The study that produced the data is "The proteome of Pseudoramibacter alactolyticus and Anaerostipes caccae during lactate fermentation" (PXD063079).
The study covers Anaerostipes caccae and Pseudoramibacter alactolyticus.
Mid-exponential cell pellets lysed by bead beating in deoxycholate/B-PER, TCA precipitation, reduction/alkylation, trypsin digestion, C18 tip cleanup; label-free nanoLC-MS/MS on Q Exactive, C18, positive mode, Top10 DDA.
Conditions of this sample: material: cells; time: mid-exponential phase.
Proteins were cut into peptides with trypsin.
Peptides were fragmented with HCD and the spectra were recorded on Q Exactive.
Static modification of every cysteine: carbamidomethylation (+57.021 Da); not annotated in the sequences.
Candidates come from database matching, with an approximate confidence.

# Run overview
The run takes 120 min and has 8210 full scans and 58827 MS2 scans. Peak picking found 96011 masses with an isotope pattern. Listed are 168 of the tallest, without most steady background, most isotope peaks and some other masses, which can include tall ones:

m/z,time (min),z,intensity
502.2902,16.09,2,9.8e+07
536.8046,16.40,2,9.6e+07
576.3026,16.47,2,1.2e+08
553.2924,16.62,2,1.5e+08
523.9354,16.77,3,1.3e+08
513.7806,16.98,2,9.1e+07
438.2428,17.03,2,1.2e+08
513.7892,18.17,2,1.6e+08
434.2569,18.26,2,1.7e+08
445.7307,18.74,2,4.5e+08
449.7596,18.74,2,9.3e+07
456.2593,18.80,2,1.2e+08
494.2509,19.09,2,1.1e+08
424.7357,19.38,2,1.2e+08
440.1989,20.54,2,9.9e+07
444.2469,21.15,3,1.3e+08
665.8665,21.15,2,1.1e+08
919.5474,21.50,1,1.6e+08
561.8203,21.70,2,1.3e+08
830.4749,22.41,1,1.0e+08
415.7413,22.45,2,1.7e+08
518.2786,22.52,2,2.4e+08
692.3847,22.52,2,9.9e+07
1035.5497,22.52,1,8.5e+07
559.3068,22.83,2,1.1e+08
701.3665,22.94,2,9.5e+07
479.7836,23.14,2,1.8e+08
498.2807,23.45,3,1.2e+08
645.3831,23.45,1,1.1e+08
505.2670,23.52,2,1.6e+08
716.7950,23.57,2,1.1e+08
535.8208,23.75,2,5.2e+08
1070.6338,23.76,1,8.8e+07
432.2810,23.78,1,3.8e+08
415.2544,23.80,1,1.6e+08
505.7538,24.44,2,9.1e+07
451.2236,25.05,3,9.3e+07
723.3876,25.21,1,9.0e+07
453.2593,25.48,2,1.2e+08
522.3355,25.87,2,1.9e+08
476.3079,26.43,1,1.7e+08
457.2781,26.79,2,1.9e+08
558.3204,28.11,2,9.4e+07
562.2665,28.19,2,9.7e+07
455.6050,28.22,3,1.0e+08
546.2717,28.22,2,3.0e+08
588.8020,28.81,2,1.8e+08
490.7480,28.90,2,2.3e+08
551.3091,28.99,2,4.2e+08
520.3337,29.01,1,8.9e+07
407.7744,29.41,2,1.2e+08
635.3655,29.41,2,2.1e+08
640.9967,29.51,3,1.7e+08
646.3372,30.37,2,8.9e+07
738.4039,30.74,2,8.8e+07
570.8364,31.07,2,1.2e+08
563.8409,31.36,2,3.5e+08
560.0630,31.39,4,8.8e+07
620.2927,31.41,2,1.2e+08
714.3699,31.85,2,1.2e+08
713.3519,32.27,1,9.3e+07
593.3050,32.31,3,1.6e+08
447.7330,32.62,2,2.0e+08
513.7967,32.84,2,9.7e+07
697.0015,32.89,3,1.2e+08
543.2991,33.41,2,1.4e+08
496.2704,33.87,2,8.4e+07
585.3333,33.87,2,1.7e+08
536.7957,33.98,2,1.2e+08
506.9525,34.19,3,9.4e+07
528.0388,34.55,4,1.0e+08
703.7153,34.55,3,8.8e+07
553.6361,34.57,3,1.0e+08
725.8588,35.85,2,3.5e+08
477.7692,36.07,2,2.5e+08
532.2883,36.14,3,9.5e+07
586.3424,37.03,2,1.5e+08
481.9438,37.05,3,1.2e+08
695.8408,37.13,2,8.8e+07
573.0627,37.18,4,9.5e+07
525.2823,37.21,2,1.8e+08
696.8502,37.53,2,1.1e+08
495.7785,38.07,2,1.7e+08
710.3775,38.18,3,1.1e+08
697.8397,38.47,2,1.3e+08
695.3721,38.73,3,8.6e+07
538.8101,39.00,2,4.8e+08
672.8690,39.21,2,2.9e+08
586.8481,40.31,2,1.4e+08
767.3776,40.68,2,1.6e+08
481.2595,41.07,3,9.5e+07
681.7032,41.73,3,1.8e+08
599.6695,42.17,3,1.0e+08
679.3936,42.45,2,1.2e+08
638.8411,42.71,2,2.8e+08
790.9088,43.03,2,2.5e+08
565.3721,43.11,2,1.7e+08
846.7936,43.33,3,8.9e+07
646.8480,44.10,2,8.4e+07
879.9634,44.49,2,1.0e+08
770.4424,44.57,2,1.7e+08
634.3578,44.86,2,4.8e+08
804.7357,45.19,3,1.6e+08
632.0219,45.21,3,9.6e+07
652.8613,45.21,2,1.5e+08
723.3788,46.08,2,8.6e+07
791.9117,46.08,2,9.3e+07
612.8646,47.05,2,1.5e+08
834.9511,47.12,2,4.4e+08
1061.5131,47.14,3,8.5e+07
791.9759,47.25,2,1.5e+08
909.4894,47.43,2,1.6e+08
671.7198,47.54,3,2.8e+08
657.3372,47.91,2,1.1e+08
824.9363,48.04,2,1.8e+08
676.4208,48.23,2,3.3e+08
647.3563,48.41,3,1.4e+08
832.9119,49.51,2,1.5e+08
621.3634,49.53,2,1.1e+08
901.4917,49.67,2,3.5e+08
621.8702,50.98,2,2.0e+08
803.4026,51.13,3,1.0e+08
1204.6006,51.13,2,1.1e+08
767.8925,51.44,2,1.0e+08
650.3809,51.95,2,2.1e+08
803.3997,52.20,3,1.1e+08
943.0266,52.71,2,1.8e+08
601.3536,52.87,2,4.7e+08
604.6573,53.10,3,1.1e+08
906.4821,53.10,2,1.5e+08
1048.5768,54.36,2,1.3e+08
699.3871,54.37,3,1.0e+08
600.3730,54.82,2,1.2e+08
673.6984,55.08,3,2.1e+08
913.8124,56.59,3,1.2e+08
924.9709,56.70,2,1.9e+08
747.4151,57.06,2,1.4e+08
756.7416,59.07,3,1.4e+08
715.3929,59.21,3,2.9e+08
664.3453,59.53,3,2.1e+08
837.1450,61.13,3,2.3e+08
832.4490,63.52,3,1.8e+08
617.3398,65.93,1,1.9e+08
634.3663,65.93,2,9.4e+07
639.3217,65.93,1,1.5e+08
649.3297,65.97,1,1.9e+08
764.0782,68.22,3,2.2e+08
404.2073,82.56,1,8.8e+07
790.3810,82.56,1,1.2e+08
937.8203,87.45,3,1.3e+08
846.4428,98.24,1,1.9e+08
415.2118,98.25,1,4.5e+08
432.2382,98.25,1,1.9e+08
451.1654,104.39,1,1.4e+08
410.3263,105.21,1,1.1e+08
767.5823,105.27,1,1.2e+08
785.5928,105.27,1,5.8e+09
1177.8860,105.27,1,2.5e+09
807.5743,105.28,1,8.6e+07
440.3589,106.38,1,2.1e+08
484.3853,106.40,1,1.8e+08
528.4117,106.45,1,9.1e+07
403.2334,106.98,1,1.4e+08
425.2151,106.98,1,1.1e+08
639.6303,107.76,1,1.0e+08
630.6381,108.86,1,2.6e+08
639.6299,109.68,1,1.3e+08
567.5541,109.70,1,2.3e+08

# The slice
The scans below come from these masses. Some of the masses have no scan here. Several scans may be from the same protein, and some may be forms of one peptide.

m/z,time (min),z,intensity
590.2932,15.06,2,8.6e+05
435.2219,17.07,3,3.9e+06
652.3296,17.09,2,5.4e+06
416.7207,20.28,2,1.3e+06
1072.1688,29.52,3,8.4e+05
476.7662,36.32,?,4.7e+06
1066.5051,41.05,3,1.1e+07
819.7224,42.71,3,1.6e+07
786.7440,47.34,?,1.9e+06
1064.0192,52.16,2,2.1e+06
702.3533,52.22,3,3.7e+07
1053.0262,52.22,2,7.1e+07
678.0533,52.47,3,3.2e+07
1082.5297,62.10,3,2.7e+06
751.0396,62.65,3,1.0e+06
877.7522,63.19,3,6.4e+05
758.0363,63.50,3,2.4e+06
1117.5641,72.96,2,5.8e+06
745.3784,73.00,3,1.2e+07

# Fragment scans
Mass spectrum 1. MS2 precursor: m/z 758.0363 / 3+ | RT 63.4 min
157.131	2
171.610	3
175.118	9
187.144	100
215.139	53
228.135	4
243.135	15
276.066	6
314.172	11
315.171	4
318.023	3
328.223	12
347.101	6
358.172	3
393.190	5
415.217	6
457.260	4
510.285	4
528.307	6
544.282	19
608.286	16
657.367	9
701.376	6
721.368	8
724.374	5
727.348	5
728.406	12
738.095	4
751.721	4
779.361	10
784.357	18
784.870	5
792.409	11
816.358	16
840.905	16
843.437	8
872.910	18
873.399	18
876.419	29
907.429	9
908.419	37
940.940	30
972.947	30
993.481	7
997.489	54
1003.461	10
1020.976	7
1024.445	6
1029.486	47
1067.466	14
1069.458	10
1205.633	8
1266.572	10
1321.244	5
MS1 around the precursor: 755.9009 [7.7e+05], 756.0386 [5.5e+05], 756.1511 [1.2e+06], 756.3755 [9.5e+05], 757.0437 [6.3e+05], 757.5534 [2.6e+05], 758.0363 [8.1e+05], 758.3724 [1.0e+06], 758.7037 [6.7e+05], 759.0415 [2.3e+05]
Best match: TILEALNTDLVCDAINTAM[Oxidation]R and a sodium ion in place of a proton (+21.982 Da), position not fixed by the fragments - very likely, 90%
From: NIF system FeS cluster assembly NifU N-terminal domain-containing protein (ANACAC_01372, B0MCT0, Anaerostipes caccae)
Annotated peaks: 175.118 is y(1)+, 187.144 is a(2)+, 215.139 is b(2)+, 228.135 is internal-LN, 243.135 is internal-LE, 276.066 is internal-CD, 314.172 is internal-LEA, 328.223 is b(3)+, 347.101 is internal-CDA, 393.190 is y(3)+, 457.260 is b(4)+, 510.285 is b(5)-H2O+, 528.307 is b(5)+, 544.282 is y(5)-CH4SO+, 608.286 is y(5)+, 657.367 is y(6)-CH4SO+, 721.368 is y(6)+, 728.406 is y(7)-CH4SO+, 784.357 is y(14)-CH4SO++, 792.409 is y(7)+, 816.358 is y(14)++, 840.905 is y(15)-CH4SO++, 843.437 is y(8)-CH4SO+, 872.910 is y(15)++, 876.419 is y(16)-CH4SO++, 907.429 is y(8)+, 908.419 is y(16)++, 940.940 is y(17)-CH4SO++, 972.947 is y(17)++, 993.481 is b(9)+, 997.489 is y(18)-CH4SO++, 1003.461 is y(9)-CH4SO+, 1020.976 is y(18)-NH3++, 1029.486 is y(18)++, 1067.466 is y(9)+, 1205.633 is b(11)+

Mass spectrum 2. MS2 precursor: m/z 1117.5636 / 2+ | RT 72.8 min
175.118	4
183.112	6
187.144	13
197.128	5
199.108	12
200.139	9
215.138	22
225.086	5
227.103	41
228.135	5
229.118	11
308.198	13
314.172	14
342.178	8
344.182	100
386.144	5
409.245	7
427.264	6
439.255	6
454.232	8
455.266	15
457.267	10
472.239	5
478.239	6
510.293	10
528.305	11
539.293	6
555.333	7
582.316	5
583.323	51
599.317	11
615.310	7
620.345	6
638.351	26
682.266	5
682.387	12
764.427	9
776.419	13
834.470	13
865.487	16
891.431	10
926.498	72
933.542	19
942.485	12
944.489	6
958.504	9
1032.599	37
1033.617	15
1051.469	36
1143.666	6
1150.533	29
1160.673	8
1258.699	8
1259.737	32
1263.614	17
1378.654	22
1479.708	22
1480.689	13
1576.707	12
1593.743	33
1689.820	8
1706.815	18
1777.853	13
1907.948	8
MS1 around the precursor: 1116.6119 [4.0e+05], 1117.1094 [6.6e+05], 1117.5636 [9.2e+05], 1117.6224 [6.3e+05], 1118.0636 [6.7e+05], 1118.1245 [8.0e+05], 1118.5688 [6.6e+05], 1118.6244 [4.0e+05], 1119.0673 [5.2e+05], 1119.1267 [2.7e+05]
Against scan 1, the neutral mass is about 37.97 Da lighter. Recurring here: that scan's b(2)+, b(4)+, b(5)+ and y(1)+.
Best match: TILEALNTDLVCDAINTAMR - very likely, 95%
From: NIF system FeS cluster assembly NifU N-terminal domain-containing protein (ANACAC_01372, B0MCT0, Anaerostipes caccae)
Annotated peaks: 175.118 is y(1)+, 187.144 is a(2)+, 197.128 is b(2)-H2O+, 215.138 is b(2)+, 314.172 is internal-LEA, 439.255 is b(4)-H2O+, 457.267 is b(4)+, 478.239 is y(4)+, 510.293 is b(5)-H2O+, 528.305 is b(5)+, 776.419 is y(7)+, 891.431 is y(8)+, 1051.469 is y(9)+, 1150.533 is y(10)+, 1263.614 is y(11)+, 1378.654 is y(12)+, 1479.708 is y(13)+, 1576.707 is y(14)-NH3+, 1593.743 is y(14)+, 1689.820 is y(15)-NH3+, 1706.815 is y(15)+, 1777.853 is y(16)+

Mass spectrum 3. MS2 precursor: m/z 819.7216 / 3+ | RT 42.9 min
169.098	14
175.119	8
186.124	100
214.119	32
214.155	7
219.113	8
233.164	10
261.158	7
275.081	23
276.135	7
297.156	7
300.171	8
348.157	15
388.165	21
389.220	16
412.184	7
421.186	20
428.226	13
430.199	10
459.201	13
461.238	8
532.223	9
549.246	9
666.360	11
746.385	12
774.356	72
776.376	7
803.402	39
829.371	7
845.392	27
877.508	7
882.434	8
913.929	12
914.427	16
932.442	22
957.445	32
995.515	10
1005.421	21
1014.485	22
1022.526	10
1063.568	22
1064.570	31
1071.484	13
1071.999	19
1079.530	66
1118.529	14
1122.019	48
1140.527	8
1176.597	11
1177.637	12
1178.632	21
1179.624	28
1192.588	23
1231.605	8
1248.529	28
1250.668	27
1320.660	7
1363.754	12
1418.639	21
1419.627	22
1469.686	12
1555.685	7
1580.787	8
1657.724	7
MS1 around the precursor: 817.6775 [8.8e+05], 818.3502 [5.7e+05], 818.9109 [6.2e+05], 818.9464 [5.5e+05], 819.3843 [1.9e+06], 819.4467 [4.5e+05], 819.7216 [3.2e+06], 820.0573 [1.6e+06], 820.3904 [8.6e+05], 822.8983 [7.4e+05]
Best match: NVTDISGLTHGIGWCAPQQGGCK selected as M+1 - near certain, 99%
From: NIF system FeS cluster assembly NifU N-terminal domain-containing protein (ANACAC_01372, B0MCT0, Anaerostipes caccae)
Annotated peaks: 169.098 is internal-AP, 186.124 is a(2)+, 214.119 is b(2)+, 275.081 is internal-GGC, 297.156 is b(3)-H2O+, 412.184 is b(4)-H2O+, 421.186 is y(4)+, 430.199 is b(4)+, 532.223 is y(5)-NH3+, 549.246 is y(5)+, 774.356 is y(7)+, 845.392 is y(8)+, 913.929 is y(17)++, 914.427 is y(17)++ isotope, 957.445 is y(18)++, 1005.421 is y(9)+, 1071.484 is y(20)++, 1122.019 is y(21)++, 1248.529 is y(11)+, 1418.639 is y(13)+, 1555.685 is y(14)+

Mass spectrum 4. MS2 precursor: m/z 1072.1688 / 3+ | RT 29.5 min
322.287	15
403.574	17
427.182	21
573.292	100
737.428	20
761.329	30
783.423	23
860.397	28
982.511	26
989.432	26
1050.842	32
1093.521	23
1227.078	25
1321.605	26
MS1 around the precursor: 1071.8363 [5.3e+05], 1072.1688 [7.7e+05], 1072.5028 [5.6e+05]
Best match: MIYSHEVEQM[Oxidation]CTVAQGVNHGAAPIPEEAK selected as M+2 - toss-up, 40%; or MIYSHEVEQMCTVAQGVNH[Oxidation]GAAPIPEEAK selected as M+2 - long shot, 10%; or MIYSHEVEQM[Oxidation]CTVAQGVN[Deamidated]HGAAPIPEEAK selected as M+1 - long shot, 5%
From: NIF system FeS cluster assembly NifU N-terminal domain-containing protein (ANACAC_01372, B0MCT0, Anaerostipes caccae), if the peptide is right
Annotated peaks for the leading candidate: 427.182 is internal-PEEA, 573.292 is y(5)+, 761.329 is b(6)+, 783.423 is y(7)+, 860.397 is b(7)+, 982.511 is y(10)+, 989.432 is b(8)+

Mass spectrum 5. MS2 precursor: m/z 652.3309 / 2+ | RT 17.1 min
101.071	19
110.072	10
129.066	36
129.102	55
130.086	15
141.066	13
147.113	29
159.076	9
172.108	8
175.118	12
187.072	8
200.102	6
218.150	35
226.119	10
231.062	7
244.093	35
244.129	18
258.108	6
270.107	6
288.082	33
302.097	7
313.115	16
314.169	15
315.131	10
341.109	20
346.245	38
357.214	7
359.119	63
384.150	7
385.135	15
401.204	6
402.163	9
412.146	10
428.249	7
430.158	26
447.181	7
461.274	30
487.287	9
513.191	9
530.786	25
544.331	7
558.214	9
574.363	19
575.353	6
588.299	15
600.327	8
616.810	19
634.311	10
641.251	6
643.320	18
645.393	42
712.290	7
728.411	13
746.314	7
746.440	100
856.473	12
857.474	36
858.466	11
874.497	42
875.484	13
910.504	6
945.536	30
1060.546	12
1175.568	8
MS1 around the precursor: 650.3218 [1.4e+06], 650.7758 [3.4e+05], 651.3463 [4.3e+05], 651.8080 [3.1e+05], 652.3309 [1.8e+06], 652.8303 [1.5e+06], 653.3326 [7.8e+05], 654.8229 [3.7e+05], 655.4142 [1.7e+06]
Best match: AGDDAQTALDKAK - near certain, 99%
From: NIF system FeS cluster assembly NifU N-terminal domain-containing protein (ANACAC_01372, B0MCT0, Anaerostipes caccae)
Annotated peaks: 101.071 is a(2)+, 129.066 is b(2)+, 129.102 is y(1)-H2O+, 130.086 is y(1)-NH3+, 147.113 is y(1)+, 159.076 is internal-DA-CO, 172.108 is internal-AQ-CO, 187.072 is internal-DA, 200.102 is internal-AQ, 218.150 is y(2)+, 231.062 is internal-DD, 244.093 is b(3)+, 244.129 is internal-DK, 288.082 is internal-GDD, 302.097 is internal-DDA, 315.131 is internal-DAQ, 341.109 is b(4)-H2O+, 346.245 is y(3)+, 357.214 is internal-LDK, 359.119 is b(4)+, 401.204 is internal-TALD, 402.163 is a(5)+, 412.146 is b(5)-H2O+, 428.249 is internal-ALDK, 430.158 is b(5)+, 461.274 is y(4)+, 530.786 is y(10)++, 558.214 is b(6)+, 588.299 is y(11)++, 616.810 is y(12)++, 641.251 is b(7)-H2O+, 643.320 is p-H2O++, 645.393 is y(6)+, 712.290 is b(8)-H2O+, 746.440 is y(7)+, 857.474 is y(8)-NH3+, 874.497 is y(8)+, 945.536 is y(9)+

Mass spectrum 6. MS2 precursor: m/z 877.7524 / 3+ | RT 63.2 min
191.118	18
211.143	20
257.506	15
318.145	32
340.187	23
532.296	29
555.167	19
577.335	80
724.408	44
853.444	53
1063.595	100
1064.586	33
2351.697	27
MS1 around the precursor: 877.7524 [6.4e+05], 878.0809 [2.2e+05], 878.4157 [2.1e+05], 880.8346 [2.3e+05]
Best match: NTFEEWDTGLATSDPLEFPGYLK selected as M+1 - toss-up, 60%
From: Acetyl-coenzyme A carboxylase carboxyl transferase subunit beta (accD, B0MI46, Anaerostipes caccae), if the peptide is right
Annotated peaks: 211.143 is internal-PL, 318.145 is internal-PGY, 340.187 is internal-PLE, 532.296 is y(9)++, 577.335 is y(5)+, 724.408 is y(6)+, 853.444 is y(7)+, 1063.595 is y(9)+

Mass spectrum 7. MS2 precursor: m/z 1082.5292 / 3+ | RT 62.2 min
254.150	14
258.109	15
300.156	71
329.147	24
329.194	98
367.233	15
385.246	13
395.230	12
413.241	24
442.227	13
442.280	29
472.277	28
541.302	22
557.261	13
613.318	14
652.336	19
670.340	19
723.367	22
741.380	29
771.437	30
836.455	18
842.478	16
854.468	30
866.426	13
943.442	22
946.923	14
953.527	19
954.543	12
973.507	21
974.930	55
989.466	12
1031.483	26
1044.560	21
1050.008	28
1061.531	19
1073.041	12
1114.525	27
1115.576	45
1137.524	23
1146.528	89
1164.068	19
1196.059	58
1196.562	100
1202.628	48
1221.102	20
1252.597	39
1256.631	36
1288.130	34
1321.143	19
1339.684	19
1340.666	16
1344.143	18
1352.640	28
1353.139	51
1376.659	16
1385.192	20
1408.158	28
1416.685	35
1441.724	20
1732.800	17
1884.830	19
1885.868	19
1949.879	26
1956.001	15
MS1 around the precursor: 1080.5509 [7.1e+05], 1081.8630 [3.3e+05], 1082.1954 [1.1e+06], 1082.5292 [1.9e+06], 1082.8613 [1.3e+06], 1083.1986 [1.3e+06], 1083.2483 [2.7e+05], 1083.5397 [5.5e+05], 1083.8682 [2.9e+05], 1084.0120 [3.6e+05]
Best match: EGIIQEALVETIGCSGM[Oxidation]THSAAMASEILPGR selected as M+1 - near certain, 98%
From: NIF system FeS cluster assembly NifU N-terminal domain-containing protein (ANACAC_01372, B0MCT0, Anaerostipes caccae)
Annotated peaks: 258.109 is internal-QE, 300.156 is b(3)+, 329.147 is internal-QEA, 329.194 is y(3)+, 385.246 is a(4)+, 395.230 is b(4)-H2O+, 413.241 is b(4)+, 442.280 is y(4)+, 541.302 is b(5)+, 652.336 is b(6)-H2O+, 670.340 is b(6)+, 723.367 is b(7)-H2O+, 741.380 is b(7)+, 771.437 is y(7)+, 836.455 is b(8)-H2O+, 842.478 is y(8)+, 854.468 is b(8)+, 866.426 is y(17)++, 953.527 is b(9)+, 973.507 is y(9)+, 974.930 is y(19)++, 1031.483 is y(20)++, 1044.560 is y(10)+, 1114.525 is y(22)-CH4SO++, 1115.576 is y(11)+, 1137.524 is y(22)-H2O++, 1146.528 is y(22)++, 1164.068 is y(23)-CH4SO++, 1196.059 is y(23)++, 1196.562 is y(23)++ isotope, 1202.628 is y(12)+, 1252.597 is y(24)++, 1288.130 is y(25)++, 1339.684 is y(13)+, 1344.143 is y(26)-NH3++, 1352.640 is y(26)++, 1353.139 is y(26)++ isotope, 1408.158 is y(27)-NH3++, 1416.685 is y(27)++

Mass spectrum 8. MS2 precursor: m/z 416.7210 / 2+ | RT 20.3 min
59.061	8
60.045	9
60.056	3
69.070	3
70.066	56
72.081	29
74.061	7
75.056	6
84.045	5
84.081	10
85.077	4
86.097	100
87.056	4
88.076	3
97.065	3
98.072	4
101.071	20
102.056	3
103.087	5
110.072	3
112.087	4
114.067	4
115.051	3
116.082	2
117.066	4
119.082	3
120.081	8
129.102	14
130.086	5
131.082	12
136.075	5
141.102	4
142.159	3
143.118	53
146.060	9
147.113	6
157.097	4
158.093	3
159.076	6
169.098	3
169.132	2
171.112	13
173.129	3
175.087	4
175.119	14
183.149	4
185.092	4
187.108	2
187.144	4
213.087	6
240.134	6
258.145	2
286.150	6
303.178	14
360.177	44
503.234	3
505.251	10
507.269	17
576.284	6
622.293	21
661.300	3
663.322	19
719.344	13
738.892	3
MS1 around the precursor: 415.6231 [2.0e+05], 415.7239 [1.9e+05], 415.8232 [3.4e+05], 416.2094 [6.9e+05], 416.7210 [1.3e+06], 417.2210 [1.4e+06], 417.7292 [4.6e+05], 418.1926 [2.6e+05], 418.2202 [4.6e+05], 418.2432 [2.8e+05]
Best match: LPDGFQR - near certain, 98%
From: Acetyl-coenzyme A carboxylase carboxyl transferase subunit beta (accD, B0MI46, Anaerostipes caccae)
Annotated peaks: 70.066 is imm(P), 84.045 is imm(Q-NH3), 86.097 is imm(L/I), 101.071 is imm(Q), 112.087 is imm(R-NH3), 120.081 is imm(F), 158.093 is y(1)-NH3+, 175.119 is y(1)+, 183.149 is a(2)+, 185.092 is internal-PD-CO, 213.087 is internal-PD, 286.150 is y(2)-NH3+, 303.178 is y(2)+, 360.177 is y(6)++, 507.269 is y(4)+, 622.293 is y(5)+, 719.344 is y(6)+

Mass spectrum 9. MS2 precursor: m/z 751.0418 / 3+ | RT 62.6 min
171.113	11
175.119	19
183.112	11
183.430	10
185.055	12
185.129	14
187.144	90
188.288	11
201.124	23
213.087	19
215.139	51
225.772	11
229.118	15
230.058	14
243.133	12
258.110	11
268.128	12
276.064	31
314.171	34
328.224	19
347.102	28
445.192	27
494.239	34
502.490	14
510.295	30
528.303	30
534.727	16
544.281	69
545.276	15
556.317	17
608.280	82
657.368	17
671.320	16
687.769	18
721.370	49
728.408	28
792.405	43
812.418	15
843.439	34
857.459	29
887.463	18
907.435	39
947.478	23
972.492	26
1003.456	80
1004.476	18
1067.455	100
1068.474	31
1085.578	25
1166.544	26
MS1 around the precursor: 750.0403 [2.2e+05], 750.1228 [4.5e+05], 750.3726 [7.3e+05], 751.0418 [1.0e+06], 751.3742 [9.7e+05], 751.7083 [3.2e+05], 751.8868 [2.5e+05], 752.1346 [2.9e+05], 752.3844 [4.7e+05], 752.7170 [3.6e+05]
Relative to scan 2, this peptide measures about 16.99 Da heavier. The peaks in common include scan 2's b(2)+, b(5)+ and y(1)+.
Best match: TILEALN[Deamidated]TDLVCDAINTAM[Oxidation]R - very likely, 90%
From: NIF system FeS cluster assembly NifU N-terminal domain-containing protein (ANACAC_01372, B0MCT0, Anaerostipes caccae)
Annotated peaks: 175.119 is y(1)+, 185.129 is internal-AL, 187.144 is a(2)+, 201.124 is internal-LN[Deamidated]-CO, 215.139 is b(2)+, 229.118 is internal-LN[Deamidated], 243.133 is internal-LE, 276.064 is internal-CD, 314.171 is internal-LEA, 328.224 is b(3)+, 347.102 is internal-CDA, 445.192 is internal-LN[Deamidated]TD, 494.239 is y(4)+, 510.295 is b(5)-H2O+, 528.303 is b(5)+, 544.281 is y(5)-CH4SO+, 608.280 is y(5)+, 657.368 is y(6)-CH4SO+, 721.370 is y(6)+, 728.408 is y(7)-CH4SO+, 792.405 is y(7)+, 857.459 is b(8)+, 907.435 is y(8)+, 972.492 is b(9)+, 1067.455 is y(9)+, 1085.578 is b(10)+, 1166.544 is y(10)+

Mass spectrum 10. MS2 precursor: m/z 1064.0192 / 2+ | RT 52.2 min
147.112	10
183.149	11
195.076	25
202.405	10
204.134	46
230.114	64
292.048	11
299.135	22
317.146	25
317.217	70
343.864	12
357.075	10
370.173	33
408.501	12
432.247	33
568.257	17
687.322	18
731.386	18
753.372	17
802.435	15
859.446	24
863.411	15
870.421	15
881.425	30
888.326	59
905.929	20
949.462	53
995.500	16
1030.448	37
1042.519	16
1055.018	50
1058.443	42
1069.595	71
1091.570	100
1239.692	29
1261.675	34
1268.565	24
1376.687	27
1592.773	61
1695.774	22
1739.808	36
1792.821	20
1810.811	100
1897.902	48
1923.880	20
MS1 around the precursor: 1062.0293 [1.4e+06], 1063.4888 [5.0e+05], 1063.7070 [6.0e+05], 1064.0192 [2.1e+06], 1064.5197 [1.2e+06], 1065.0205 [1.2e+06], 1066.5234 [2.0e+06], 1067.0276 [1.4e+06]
Best match: TQSAFSEDGLPIGAGLEDLGK with a sodium ion in place of a proton (+21.982 Da) (unlocalised) - very likely, 90%
From: NIF system FeS cluster assembly NifU N-terminal domain-containing protein (ANACAC_01372, B0MCT0, Anaerostipes caccae)
Annotated peaks: 147.112 is y(1)+, 204.134 is y(2)+, 230.114 is b(2)+, 299.135 is b(3)-H2O+, 317.146 is b(3)+, 317.217 is y(3)+, 370.173 is b(4)-H2O+, 432.247 is y(4)+, 731.386 is y(7)+, 753.372 is y(15)++, 802.435 is y(8)+, 859.446 is y(9)+, 870.421 is y(17)++, 888.326 is b(8)+, 905.929 is y(18)++, 949.462 is y(19)++, 1030.448 is a(10)+, 1055.018 is p-H2O++, 1058.443 is b(10)+, 1069.595 is y(11)+, 1239.692 is y(13)+, 1268.565 is b(12)+, 1376.687 is y(14)+, 1592.773 is y(16)+, 1695.774 is b(17)+, 1792.821 is b(18)-H2O+, 1810.811 is b(18)+, 1897.902 is y(19)+, 1923.880 is b(19)+

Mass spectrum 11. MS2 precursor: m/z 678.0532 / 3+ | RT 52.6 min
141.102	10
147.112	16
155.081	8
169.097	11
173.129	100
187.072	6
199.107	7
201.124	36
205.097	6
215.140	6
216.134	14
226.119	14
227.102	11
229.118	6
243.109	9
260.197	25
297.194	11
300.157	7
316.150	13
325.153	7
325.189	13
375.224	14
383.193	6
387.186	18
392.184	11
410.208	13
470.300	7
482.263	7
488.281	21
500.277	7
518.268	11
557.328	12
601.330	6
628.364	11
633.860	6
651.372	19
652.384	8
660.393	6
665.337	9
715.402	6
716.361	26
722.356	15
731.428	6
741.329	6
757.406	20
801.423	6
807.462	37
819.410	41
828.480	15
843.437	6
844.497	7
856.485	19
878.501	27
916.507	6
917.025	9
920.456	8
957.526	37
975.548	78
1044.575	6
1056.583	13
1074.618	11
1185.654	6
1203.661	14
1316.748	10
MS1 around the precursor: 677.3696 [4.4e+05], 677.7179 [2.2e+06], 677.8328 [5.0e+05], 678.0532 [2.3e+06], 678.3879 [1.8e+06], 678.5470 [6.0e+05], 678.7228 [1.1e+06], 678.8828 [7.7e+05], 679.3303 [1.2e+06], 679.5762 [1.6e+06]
Best match: unidentified

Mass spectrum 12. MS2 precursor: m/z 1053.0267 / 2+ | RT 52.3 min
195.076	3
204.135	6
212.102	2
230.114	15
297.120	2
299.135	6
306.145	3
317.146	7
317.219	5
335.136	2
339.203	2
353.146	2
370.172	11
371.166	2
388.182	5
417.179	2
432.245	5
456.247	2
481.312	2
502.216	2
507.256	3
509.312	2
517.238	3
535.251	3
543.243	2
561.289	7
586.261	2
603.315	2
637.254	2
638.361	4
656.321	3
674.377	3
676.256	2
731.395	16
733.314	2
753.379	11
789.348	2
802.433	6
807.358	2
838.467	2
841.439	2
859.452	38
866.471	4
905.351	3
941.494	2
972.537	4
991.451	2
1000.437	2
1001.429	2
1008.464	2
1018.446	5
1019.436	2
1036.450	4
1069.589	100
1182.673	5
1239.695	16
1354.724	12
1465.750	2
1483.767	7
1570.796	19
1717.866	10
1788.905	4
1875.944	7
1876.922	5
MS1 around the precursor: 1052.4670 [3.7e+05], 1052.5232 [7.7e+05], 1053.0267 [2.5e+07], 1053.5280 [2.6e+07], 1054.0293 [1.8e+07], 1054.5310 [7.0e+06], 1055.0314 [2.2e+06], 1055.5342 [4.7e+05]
Against scan 10, the neutral mass is about 21.99 Da lighter. Recurring here: that scan's y(2)+, y(3)+, y(4)+, y(7)+, y(8)+, y(9)+, y(11)+ and y(13)+. Shifted by that mass: that scan's b(10)+ to 1036.450, y(14)+ to 1354.724, y(16)+ to 1570.796, y(19)+ to 1875.944.
Best match: TQSAFSEDGLPIGAGLEDLGK - near certain, 99%
From: NIF system FeS cluster assembly NifU N-terminal domain-containing protein (ANACAC_01372, B0MCT0, Anaerostipes caccae)
Annotated peaks: 204.135 is y(2)+, 212.102 is b(2)-H2O+, 230.114 is b(2)+, 299.135 is b(3)-H2O+, 306.145 is internal-SAF, 317.146 is b(3)+, 317.219 is y(3)+, 339.203 is internal-PIGA, 370.172 is b(4)-H2O+, 388.182 is b(4)+, 432.245 is y(4)+, 507.256 is a(5)+, 509.312 is internal-PIGAGL, 517.238 is b(5)-H2O+, 535.251 is b(5)+, 561.289 is y(5)+, 674.377 is y(6)+, 731.395 is y(7)+, 733.314 is b(7)-H2O+, 802.433 is y(8)+, 841.439 is y(9)-H2O+, 859.452 is y(9)+, 972.537 is y(10)+, 1008.464 is a(10)+, 1018.446 is b(10)-H2O+, 1019.436 is b(10)-NH3+, 1036.450 is b(10)+, 1069.589 is y(11)+, 1182.673 is y(12)+, 1239.695 is y(13)+, 1354.724 is y(14)+, 1465.750 is y(15)-H2O+, 1483.767 is y(15)+, 1570.796 is y(16)+, 1717.866 is y(17)+, 1788.905 is y(18)+, 1875.944 is y(19)+

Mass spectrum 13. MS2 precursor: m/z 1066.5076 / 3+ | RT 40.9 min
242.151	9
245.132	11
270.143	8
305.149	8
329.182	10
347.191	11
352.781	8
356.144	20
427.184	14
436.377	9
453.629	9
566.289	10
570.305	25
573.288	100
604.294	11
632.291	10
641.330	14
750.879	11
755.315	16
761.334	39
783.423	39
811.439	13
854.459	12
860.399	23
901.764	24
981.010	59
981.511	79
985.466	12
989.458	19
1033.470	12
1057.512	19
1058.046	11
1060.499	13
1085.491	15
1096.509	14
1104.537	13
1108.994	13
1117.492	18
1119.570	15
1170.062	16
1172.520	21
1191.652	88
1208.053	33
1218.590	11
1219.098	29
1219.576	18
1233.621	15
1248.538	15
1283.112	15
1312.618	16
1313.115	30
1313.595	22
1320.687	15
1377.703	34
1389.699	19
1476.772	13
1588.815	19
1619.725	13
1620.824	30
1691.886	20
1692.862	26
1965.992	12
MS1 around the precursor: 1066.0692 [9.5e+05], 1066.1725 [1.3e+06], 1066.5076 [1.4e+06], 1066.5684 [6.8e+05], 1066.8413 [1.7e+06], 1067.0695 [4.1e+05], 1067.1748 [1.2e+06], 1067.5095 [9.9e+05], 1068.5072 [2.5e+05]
Best match: MIYSHEVEQMCTVAQGVNHGAAPIPEEAK selected as M+1 - near certain, 99%
From: NIF system FeS cluster assembly NifU N-terminal domain-containing protein (ANACAC_01372, B0MCT0, Anaerostipes caccae)
Annotated peaks: 245.132 is b(2)+, 329.182 is y(3)-H2O+, 347.191 is y(3)+, 356.144 is internal-PEE, 427.184 is internal-PEEA, 573.288 is y(5)+, 604.294 is a(5)+, 632.291 is b(5)+, 750.879 is y(15)-NH3++, 755.315 is b(12)++, 761.334 is b(6)+, 783.423 is y(7)+, 854.459 is y(8)+, 860.399 is b(7)+, 989.458 is b(8)+, 1060.499 is p-NH3+++, 1104.537 is y(21)++, 1117.492 is b(9)+, 1119.570 is y(11)+, 1218.590 is y(23)++, 1219.098 is y(23)++ isotope, 1233.621 is y(12)+, 1248.538 is b(10)+, 1283.112 is y(24)++, 1312.618 is b(24)++, 1313.115 is b(24)++ isotope, 1389.699 is y(14)+, 1588.815 is y(16)+

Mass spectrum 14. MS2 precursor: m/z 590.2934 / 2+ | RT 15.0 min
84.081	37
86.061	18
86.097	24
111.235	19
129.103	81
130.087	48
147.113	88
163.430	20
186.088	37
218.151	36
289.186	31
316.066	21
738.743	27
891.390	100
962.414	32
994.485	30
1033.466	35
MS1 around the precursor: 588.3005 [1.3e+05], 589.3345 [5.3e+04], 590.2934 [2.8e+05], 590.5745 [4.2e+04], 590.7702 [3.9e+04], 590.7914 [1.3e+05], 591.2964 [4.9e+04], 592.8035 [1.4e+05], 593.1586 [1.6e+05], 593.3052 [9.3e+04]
Best match: GQYGRVDDAAK - very likely, 90%
From: NIF system FeS cluster assembly NifU N-terminal domain-containing protein (ANACAC_01372, B0MCT0, Anaerostipes caccae)
Annotated peaks: 84.081 is imm(K-NH3), 129.103 is y(1)-H2O+, 130.087 is y(1)-NH3+, 147.113 is y(1)+, 186.088 is b(2)+, 218.151 is y(2)+, 289.186 is y(3)+, 891.390 is b(8)+, 962.414 is b(9)+, 994.485 is y(9)+, 1033.466 is b(10)+

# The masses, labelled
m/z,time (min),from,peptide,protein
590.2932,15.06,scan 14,GQYGRVDDAAK,NIF system FeS cluster assembly NifU N-terminal domain-containing protein (B0MCT0)
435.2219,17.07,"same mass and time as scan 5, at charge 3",AGDDAQTALDKAK,NIF system FeS cluster assembly NifU N-terminal domain-containing protein (B0MCT0)
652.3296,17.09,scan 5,AGDDAQTALDKAK,NIF system FeS cluster assembly NifU N-terminal domain-containing protein (B0MCT0)
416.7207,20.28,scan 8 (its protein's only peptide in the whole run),LPDGFQR,accD (rests on one peptide)
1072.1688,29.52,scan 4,MIYSHEVEQM[Oxidation]CTVAQGVNHGAAPIPEEAK selected as M+2 (only a guess),"NIF system FeS cluster assembly NifU N-terminal domain-containing protein (B0MCT0), if the peptide is right"
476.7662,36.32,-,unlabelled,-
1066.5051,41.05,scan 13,MIYSHEVEQMCTVAQGVNHGAAPIPEEAK selected as M+1,NIF system FeS cluster assembly NifU N-terminal domain-containing protein (B0MCT0)
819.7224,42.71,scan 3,NVTDISGLTHGIGWCAPQQGGCK selected as M+1,NIF system FeS cluster assembly NifU N-terminal domain-containing protein (B0MCT0)
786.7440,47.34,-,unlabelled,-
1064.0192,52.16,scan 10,"TQSAFSEDGLPIGAGLEDLGK, carrying a sodium ion in place of a proton (+21.982 Da) at an undetermined site",NIF system FeS cluster assembly NifU N-terminal domain-containing protein (B0MCT0)
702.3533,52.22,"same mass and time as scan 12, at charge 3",TQSAFSEDGLPIGAGLEDLGK,NIF system FeS cluster assembly NifU N-terminal domain-containing protein (B0MCT0)
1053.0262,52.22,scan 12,TQSAFSEDGLPIGAGLEDLGK,NIF system FeS cluster assembly NifU N-terminal domain-containing protein (B0MCT0)
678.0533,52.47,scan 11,unlabelled,-
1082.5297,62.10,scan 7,EGIIQEALVETIGCSGM[Oxidation]THSAAMASEILPGR selected as M+1,NIF system FeS cluster assembly NifU N-terminal domain-containing protein (B0MCT0)
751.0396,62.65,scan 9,TILEALN[Deamidated]TDLVCDAINTAM[Oxidation]R,NIF system FeS cluster assembly NifU N-terminal domain-containing protein (B0MCT0)
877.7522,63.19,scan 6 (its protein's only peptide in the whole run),NTFEEWDTGLATSDPLEFPGYLK selected as M+1 (uncertain),"accD, if the peptide is right (rests on one peptide)"
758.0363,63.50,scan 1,TILEALNTDLVCDAINTAM[Oxidation]R + a sodium ion in place of a proton (+21.982 Da) (site open),NIF system FeS cluster assembly NifU N-terminal domain-containing protein (B0MCT0)
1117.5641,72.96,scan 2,TILEALNTDLVCDAINTAMR,NIF system FeS cluster assembly NifU N-terminal domain-containing protein (B0MCT0)
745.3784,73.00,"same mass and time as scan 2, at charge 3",TILEALNTDLVCDAINTAMR,NIF system FeS cluster assembly NifU N-terminal domain-containing protein (B0MCT0)

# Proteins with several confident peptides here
- Scans 1, 2, 3, 5, 7, 9, 10, 12, 13 and 14: 7 peptides of NIF system FeS cluster assembly NifU N-terminal domain-containing protein (ANACAC_01372, B0MCT0, Anaerostipes caccae). These scans cover residues 1-29, 35-57, 64-114, 125-145 and 200-223 of its 230 residues. Scan 4 may belong here too.